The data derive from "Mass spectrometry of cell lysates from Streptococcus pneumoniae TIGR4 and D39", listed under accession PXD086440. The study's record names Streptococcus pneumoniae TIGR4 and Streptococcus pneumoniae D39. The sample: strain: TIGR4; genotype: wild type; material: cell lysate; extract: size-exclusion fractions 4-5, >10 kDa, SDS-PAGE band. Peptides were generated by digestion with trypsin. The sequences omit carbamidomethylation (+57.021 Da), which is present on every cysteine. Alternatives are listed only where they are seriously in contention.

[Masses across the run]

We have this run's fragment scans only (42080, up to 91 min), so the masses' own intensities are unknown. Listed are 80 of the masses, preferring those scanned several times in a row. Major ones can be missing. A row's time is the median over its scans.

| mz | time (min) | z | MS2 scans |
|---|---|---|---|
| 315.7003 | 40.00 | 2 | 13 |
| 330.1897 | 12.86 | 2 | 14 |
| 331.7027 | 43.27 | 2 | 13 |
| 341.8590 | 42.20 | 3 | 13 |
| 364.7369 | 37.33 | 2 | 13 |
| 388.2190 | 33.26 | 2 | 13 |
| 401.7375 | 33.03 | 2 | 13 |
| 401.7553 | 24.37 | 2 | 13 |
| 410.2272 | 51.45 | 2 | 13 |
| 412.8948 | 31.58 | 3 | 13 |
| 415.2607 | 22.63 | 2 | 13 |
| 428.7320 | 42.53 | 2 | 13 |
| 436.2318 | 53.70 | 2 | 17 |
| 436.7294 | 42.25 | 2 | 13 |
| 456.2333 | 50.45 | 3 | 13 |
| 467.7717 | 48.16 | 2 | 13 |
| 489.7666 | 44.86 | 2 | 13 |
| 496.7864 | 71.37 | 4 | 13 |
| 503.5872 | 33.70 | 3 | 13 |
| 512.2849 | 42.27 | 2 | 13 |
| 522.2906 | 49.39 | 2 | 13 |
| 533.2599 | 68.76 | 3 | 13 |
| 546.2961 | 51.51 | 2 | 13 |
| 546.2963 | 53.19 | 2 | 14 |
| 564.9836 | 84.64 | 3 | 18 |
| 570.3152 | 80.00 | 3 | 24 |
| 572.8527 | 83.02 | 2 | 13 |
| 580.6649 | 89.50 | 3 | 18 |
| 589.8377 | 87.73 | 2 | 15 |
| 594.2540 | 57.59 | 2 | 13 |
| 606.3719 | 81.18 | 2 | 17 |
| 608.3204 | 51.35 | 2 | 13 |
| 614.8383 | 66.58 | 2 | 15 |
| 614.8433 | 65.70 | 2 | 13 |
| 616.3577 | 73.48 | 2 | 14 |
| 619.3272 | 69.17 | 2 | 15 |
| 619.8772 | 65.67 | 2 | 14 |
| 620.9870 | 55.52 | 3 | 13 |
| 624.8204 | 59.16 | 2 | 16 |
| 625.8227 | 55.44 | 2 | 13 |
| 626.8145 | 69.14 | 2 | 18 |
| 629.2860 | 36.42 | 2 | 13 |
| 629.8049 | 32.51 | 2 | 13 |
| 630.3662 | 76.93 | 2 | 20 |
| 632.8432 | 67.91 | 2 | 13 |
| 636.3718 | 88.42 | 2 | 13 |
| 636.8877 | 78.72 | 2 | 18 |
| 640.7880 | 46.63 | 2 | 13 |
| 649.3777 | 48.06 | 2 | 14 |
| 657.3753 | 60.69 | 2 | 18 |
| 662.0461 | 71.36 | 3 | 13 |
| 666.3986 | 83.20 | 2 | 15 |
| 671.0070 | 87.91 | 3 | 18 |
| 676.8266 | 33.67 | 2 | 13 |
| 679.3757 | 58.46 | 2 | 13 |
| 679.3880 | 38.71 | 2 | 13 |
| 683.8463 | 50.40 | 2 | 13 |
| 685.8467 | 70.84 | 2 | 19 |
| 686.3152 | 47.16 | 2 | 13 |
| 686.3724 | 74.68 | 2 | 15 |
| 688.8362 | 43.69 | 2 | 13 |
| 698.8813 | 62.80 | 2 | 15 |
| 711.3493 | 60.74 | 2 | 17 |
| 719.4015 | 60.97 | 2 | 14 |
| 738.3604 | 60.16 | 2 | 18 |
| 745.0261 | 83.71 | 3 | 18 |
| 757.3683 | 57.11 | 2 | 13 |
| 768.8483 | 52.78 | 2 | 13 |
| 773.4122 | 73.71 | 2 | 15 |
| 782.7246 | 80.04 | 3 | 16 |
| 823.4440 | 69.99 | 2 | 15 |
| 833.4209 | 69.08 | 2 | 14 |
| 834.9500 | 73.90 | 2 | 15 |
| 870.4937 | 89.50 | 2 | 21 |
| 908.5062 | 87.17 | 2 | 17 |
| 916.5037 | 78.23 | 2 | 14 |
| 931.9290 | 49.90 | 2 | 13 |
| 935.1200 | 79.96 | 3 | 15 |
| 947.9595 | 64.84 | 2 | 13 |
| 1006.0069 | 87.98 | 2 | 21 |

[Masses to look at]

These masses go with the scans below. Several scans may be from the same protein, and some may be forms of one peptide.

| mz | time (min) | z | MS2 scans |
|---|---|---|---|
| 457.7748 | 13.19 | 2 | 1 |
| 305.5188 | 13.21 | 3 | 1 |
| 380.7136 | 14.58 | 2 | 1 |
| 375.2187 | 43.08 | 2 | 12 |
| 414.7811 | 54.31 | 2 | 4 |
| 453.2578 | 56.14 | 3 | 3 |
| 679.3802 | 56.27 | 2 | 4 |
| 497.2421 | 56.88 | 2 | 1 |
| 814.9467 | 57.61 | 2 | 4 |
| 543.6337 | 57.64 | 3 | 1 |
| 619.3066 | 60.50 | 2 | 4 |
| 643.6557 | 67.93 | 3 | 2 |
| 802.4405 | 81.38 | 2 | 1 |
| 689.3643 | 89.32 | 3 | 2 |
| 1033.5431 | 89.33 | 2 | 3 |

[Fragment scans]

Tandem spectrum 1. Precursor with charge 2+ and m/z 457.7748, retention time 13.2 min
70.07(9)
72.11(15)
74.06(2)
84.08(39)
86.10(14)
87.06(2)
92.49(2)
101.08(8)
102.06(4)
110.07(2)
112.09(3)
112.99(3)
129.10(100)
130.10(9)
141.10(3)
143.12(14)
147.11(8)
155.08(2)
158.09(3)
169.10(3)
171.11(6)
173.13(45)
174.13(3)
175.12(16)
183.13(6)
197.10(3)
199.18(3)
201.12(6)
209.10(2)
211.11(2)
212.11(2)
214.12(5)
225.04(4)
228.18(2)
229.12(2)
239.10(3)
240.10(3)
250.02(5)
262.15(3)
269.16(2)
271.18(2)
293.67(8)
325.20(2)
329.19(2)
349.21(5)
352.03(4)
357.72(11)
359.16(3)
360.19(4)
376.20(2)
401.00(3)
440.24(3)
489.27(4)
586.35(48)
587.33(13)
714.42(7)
Marked peaks: {"y1": 175.12, "y2": 262.15, "y3": 376.20, "y4": 489.27, "y5^2": 293.67, "y6": 714.42, "y6^2": 357.72, "b2": 201.12, "y1-NH3": 158.09, "y3-NH3": 359.16, "y6-NH3^2": 349.21, "a1": 74.06, "a2": 173.13, "imm. P": 70.07, "imm. L/I": 86.10, "imm. N": 87.06, "imm. R-NH3": 112.09}
Sequence: TVKPINSR - 99%
Source protein: Probable cation-transporting ATPase exp7 (exp7, P35597)

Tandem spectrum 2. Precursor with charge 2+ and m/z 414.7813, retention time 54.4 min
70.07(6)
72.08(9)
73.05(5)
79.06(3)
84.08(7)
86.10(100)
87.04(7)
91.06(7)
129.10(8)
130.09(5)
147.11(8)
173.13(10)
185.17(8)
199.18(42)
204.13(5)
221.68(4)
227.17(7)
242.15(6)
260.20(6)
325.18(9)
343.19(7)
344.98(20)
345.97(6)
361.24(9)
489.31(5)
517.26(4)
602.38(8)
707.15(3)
Marked peaks: {"y1": 147.11, "y2": 260.20, "y3": 361.24, "y4": 489.31, "y5": 602.38, "b2": 227.17, "y1-H2O": 129.10, "y1-NH3": 130.09, "a2": 199.18, "int(IQ)": 242.15, "imm. K-NH3": 84.08, "imm. L/I": 86.10}
Sequence: LIIQTLK - 98%
Source protein: Probable cation-transporting ATPase exp7 (exp7, P35597)

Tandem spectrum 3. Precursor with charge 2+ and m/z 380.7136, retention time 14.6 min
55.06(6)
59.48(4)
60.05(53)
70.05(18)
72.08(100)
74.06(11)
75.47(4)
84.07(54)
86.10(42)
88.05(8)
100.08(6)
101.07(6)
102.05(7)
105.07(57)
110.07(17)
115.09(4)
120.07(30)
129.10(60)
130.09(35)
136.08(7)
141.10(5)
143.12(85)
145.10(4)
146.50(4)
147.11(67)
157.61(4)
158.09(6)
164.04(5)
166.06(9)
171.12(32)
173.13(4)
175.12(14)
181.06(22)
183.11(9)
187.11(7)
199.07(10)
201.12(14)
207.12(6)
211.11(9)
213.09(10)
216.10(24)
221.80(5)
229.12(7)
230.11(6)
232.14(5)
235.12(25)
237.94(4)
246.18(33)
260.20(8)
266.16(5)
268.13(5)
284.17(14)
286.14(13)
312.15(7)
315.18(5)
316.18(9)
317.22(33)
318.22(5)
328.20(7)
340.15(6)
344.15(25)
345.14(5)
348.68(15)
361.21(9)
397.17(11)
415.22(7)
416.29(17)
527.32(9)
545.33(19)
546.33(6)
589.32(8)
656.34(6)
Marked peaks: {"y1": 147.11, "y2": 260.20, "y3": 317.22, "y4": 416.29, "y5": 545.33, "b2": 216.10, "b3": 345.14, "y1-H2O": 129.10, "y1-NH3": 130.09, "y5-H2O": 527.32, "y6-H2O^2": 328.20, "b2-NH3": 199.07, "int(EVG)": 286.14, "imm. V": 72.08, "imm. L/I": 86.10, "imm. Q": 101.07, "imm. E": 102.05}
Sequence: SQEVGLK - 95%
Source protein: Probable cation-transporting ATPase exp7 (exp7, P35597)

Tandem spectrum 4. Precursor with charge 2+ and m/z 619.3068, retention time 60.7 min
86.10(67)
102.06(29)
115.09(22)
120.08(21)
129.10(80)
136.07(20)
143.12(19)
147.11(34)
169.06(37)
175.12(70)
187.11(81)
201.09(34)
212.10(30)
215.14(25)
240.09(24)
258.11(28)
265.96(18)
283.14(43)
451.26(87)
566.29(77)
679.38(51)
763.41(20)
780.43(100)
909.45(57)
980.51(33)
Marked peaks: {"y1": 175.12, "y3": 451.26, "y4": 566.29, "y5": 679.38, "y6": 780.43, "y7": 909.45, "y8": 980.51, "b3": 258.11, "y6-NH3": 763.41, "b2-H2O": 169.06, "b3-H2O": 240.09, "a1": 102.06, "int(AE)": 201.09, "int(TL)": 215.14, "imm. L/I": 86.10, "imm. Y": 136.07}
Sequence: EGAAETLDYLR - 99%
Source protein: Probable cation-transporting ATPase exp7 (exp7, P35597)

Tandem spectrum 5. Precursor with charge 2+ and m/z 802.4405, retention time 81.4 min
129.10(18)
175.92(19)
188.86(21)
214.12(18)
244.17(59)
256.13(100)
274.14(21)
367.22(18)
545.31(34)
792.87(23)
Marked peaks: {"y2": 244.17, "y5": 545.31, "b3": 274.14, "y1-H2O": 129.10, "b3-H2O": 256.13, "int(VN)": 214.12}
Sequence: SSVVNSSTALLGMLPK - 60%
Source protein: Probable cation-transporting ATPase exp7 (exp7, P35597), if the peptide is right

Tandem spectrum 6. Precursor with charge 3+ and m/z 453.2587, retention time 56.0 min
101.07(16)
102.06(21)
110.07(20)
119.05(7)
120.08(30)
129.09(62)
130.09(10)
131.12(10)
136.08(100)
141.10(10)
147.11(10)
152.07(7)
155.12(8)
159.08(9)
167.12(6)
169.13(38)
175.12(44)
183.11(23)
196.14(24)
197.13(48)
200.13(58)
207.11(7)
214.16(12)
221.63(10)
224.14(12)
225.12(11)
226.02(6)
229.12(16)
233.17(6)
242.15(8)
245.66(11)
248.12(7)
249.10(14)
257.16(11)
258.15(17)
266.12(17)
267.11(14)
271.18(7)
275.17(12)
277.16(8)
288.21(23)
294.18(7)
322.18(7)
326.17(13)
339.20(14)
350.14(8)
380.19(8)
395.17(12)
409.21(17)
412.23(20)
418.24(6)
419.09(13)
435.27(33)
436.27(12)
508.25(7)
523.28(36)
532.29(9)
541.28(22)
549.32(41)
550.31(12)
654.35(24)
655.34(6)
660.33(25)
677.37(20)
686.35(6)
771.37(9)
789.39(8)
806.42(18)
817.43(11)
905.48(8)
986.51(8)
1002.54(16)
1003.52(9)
Marked peaks: {"y1": 175.12, "y2": 288.21, "y3": 435.27, "y4": 549.32, "y5": 677.37, "y6": 806.42, "y7": 905.48, "y8": 1002.54, "y2-NH3": 271.18, "y3-NH3": 418.24, "y4-NH3": 532.29, "y6-NH3": 789.39, "b3-NH3": 339.20, "int(PVE)": 326.17, "imm. Q": 101.07, "imm. E": 102.06, "imm. F": 120.08}
Sequence: NIKPVEQNFLR - 99%
Source protein: Probable cation-transporting ATPase exp7 (exp7, P35597)

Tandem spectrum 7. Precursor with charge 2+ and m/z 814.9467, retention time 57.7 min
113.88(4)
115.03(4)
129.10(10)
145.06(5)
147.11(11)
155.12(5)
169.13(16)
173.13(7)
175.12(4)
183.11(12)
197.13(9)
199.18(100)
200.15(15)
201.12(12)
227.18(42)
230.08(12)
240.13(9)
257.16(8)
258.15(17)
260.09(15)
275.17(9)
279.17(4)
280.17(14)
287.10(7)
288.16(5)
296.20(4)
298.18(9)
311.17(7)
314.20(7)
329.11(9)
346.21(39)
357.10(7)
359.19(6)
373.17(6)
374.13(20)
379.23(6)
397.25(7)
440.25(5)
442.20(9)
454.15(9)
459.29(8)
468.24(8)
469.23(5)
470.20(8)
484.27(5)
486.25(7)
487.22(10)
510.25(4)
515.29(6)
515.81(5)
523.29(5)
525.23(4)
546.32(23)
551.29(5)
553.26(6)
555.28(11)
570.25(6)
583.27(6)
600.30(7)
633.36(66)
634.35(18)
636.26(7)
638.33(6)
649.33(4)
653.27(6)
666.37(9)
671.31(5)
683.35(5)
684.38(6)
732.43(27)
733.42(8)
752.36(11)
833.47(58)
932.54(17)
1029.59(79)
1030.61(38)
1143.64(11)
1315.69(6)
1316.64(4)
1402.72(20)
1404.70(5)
Marked peaks: {"y1": 147.11, "y2": 275.17, "y3": 346.21, "y4": 459.29, "y5": 546.32, "y6": 633.36, "y7": 732.43, "y8": 833.47, "y9": 932.54, "y10": 1029.59, "y10^2": 515.29, "y11": 1143.64, "y13": 1315.69, "y14": 1402.72, "b2": 227.18, "b3": 314.20, "b5": 486.25, "b6": 600.30, "y1-H2O": 129.10, "y2-H2O": 257.16, "y2-NH3": 258.15, "y13-H2O^2": 649.33, "b3-H2O": 296.20, "b5-H2O": 468.24, "b6-NH3": 583.27, "a2": 199.18, "int(SG)": 145.06, "int(PV-CO)": 169.13, "int(IS-CO)": 173.13, "int(IS-H2O)": 183.11, "int(PV)": 197.13, "int(IS)": 201.12, "int(DN)": 230.08, "int(SGD)": 260.09, "int(PVT-H2O)": 280.17, "int(GDN)": 287.10, "int(TVS)": 288.16, "int(PVT)": 298.18, "int(NPV)": 311.17, "int(SSIA)": 359.19, "int(ISGD)": 373.17}
Sequence: IISGDNPVTVSSIAQK - 50%; else IISGDNPVTVSSLAQK - 50%
I/L variants: identical fragment masses.
Source protein: Probable cation-transporting ATPase exp7 (exp7, P35597)

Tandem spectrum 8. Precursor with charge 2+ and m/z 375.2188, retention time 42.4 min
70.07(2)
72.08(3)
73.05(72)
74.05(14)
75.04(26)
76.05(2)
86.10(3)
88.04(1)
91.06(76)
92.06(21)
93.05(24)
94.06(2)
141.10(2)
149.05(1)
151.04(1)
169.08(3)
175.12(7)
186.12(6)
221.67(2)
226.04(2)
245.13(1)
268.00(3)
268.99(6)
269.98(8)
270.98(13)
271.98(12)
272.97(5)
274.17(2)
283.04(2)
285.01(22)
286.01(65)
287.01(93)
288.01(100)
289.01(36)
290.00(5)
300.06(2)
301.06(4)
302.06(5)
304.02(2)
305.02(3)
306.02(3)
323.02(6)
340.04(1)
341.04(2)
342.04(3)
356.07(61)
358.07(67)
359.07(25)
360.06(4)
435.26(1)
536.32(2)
Marked peaks: no ion series assigned
Sequence: unassigned

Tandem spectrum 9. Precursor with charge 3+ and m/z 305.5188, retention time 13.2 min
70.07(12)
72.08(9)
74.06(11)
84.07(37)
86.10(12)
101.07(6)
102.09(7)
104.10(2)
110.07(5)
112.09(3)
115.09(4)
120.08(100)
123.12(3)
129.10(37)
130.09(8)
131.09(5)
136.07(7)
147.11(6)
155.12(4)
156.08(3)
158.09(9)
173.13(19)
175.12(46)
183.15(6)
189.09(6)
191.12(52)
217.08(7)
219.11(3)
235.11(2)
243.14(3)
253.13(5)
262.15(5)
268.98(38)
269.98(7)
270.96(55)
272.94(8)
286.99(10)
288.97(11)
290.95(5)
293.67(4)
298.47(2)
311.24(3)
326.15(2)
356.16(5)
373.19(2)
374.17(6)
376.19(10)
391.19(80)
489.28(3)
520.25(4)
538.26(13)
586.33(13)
Same neutral mass as scan 1, in a different charge state and at about the same time. The peaks in common include scan 1's y1, y2, y3, y4 and y5^2.
Marked peaks: {"y1": 175.12, "y2": 262.15, "y3": 376.19, "y4": 489.28, "y5": 586.33, "y5^2": 293.67, "y1-NH3": 158.09, "a1": 74.06, "a2": 173.13, "imm. P": 70.07, "imm. V": 72.08, "imm. L/I": 86.10, "imm. R-NH3": 112.09}
Sequence: TVKPINSR - 99%
Source protein: Probable cation-transporting ATPase exp7 (exp7, P35597)

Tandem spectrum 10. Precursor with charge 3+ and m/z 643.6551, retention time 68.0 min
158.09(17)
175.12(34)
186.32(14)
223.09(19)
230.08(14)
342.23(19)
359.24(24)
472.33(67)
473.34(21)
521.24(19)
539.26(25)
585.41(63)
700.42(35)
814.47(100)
Marked peaks: {"y1": 175.12, "y3": 359.24, "y4": 472.33, "y5": 585.41, "y7": 814.47, "b6": 539.26, "y1-NH3": 158.09, "b6-H2O": 521.24}
Sequence: AGHTTAM(ox)TGDGVNDILALR - 90%
Source protein: Probable cation-transporting ATPase exp7 (exp7, P35597)

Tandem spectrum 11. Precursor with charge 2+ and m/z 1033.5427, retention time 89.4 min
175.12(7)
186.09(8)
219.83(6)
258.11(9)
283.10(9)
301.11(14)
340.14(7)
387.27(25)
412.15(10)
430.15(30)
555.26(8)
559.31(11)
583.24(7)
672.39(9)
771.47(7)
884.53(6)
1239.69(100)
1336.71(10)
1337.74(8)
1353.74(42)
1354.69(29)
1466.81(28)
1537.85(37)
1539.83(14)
Marked peaks: {"y1": 175.12, "y3": 387.27, "y5": 559.31, "y6": 672.39, "y7": 771.47, "y11": 1239.69, "y12": 1353.74, "y13": 1466.81, "y14": 1537.85, "b3": 301.11, "b4": 430.15, "y12-NH3": 1336.71, "b3-H2O": 283.10, "b4-H2O": 412.15, "b6-NH3": 583.24, "int(GQ)": 186.09, "int(QE)": 258.11}
Sequence: DGQEVALNPEELVLGDVIR - 50%; else DGQEVALNPEELVIGDVIR - 50%
I/L variants: identical fragment masses.
Source protein: Probable cation-transporting ATPase exp7 (exp7, P35597)

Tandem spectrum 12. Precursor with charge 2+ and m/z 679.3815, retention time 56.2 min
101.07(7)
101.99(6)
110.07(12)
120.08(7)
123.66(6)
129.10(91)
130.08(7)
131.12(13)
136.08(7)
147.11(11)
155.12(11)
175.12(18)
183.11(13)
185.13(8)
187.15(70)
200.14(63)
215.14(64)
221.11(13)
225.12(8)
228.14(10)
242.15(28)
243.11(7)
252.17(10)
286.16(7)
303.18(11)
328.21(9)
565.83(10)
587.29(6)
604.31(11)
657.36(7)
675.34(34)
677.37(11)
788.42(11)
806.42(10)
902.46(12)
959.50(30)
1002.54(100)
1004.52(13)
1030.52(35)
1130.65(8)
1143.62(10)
Marked peaks: {"y1": 175.12, "y3": 303.18, "y6": 604.31, "y7": 675.34, "y8": 788.42, "y9": 902.46, "y10": 959.50, "y11": 1030.52, "y12": 1143.62, "b2": 215.14, "y3-NH3": 286.16, "y6-NH3": 587.29, "a2": 187.15, "int(IAG)": 242.15, "int(AGN)": 243.11}
Sequence: TLIAGNIATAEGAR - 90%; else NIKPVEQNFLR - 5%
The fragments do not clearly separate these candidates.
Source protein: Inosine-5'-monophosphate dehydrogenase (guaB, A0A0H2ZNT2)

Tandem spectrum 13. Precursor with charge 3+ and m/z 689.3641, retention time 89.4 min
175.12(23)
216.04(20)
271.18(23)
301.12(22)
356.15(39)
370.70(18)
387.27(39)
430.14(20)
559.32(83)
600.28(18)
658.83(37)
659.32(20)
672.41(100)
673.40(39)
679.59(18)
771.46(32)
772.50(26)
Marked peaks: {"y1": 175.12, "y3": 387.27, "y5": 559.32, "y6": 672.41, "y7": 771.46, "b3": 301.12, "y2-NH3": 271.18, "int(PEE)": 356.15}
Sequence: DGQEVALNPEELVLGDVIR - 45%; else DGQEVALNPEELVIGDVIR - 45%
I/L variants: identical fragment masses.
Source protein: Probable cation-transporting ATPase exp7 (exp7, P35597)

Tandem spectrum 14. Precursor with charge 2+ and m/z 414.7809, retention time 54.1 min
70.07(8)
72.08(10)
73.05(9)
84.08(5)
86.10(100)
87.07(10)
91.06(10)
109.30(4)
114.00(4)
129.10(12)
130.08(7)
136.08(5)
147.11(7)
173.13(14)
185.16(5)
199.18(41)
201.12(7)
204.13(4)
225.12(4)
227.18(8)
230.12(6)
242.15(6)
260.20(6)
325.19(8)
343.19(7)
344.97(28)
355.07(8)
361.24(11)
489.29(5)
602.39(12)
The same precursor as scan 2 and at about the same time. Recurring here: that scan's b2, y1, y2, y3 and y5.
Marked peaks: {"y1": 147.11, "y2": 260.20, "y3": 361.24, "y5": 602.39, "b2": 227.18, "y1-H2O": 129.10, "y1-NH3": 130.08, "a2": 199.18, "int(QT)": 230.12, "int(IQ)": 242.15, "imm. K-NH3": 84.08, "imm. L/I": 86.10}
Sequence: LIIQTLK - 95%
Source protein: Probable cation-transporting ATPase exp7 (exp7, P35597)

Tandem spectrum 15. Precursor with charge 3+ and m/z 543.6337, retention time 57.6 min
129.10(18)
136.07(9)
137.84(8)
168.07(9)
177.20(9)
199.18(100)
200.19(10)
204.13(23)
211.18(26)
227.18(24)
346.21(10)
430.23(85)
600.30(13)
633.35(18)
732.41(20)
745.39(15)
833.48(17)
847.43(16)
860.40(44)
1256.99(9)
Marked peaks: {"y3": 346.21, "y6": 633.35, "y7": 732.41, "y8": 833.48, "b2": 227.18, "b6": 600.30, "y1-H2O": 129.10, "a2": 199.18}
Sequence: IISGDNPVTVSSIAQK - 45%; else IISGDNPVTVSSLAQK - 45%
I/L variants: identical fragment masses.
Source protein: Probable cation-transporting ATPase exp7 (exp7, P35597)

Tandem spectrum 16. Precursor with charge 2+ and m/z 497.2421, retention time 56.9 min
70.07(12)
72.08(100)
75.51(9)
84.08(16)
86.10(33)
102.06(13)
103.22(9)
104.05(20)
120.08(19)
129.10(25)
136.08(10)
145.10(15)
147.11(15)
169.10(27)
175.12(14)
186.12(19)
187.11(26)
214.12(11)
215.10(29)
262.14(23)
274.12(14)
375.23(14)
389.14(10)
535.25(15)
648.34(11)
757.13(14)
Marked peaks: {"y1": 147.11, "y2": 262.14, "y3": 375.23, "y4": 535.25, "y5": 648.34, "b2": 215.10, "y1-H2O": 129.10, "a2": 187.11, "int(LC)": 274.12, "imm. V": 72.08, "imm. K-NH3": 84.08, "imm. L/I": 86.10, "imm. M": 104.05}
Sequence: VDMLCLDK - 99%
Source protein: Probable cation-transporting ATPase exp7 (exp7, P35597)

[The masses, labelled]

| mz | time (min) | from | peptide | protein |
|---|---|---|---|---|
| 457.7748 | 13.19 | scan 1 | TVKPINSR | exp7 |
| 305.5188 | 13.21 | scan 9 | TVKPINSR | exp7 |
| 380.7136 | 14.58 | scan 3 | SQEVGLK | exp7 |
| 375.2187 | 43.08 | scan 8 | no label | - |
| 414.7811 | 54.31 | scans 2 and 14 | LIIQTLK | exp7 |
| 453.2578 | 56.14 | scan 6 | NIKPVEQNFLR | exp7 |
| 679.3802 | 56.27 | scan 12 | TLIAGNIATAEGAR | guaB |
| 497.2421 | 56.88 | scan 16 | VDMLCLDK | exp7 |
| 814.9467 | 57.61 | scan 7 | IISGDNPVTVSSIAQK (I or L uncertain) | exp7 |
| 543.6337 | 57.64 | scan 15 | IISGDNPVTVSSIAQK (I or L uncertain) | exp7 |
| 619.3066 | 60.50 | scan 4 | EGAAETLDYLR | exp7 |
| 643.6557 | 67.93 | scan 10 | AGHTTAM(ox)TGDGVNDILALR | exp7 |
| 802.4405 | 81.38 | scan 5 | SSVVNSSTALLGMLPK (uncertain) | exp7, if the peptide is right |
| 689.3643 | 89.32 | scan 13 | DGQEVALNPEELVLGDVIR (I or L uncertain) | exp7 |
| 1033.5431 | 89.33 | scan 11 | DGQEVALNPEELVLGDVIR (I or L uncertain) | exp7 |

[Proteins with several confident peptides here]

- Scans 1, 2, 3, 4, 6, 7, 9, 10, 11, 13, 14, 15 and 16: 9 peptides of Probable cation-transporting ATPase exp7 (exp7, P35597). These scans cover residues 106-124, 197-204, 292-299, 442-475, 515-521, 523-541 and 649-659 of its 778 residues. Scan 5 may belong here too.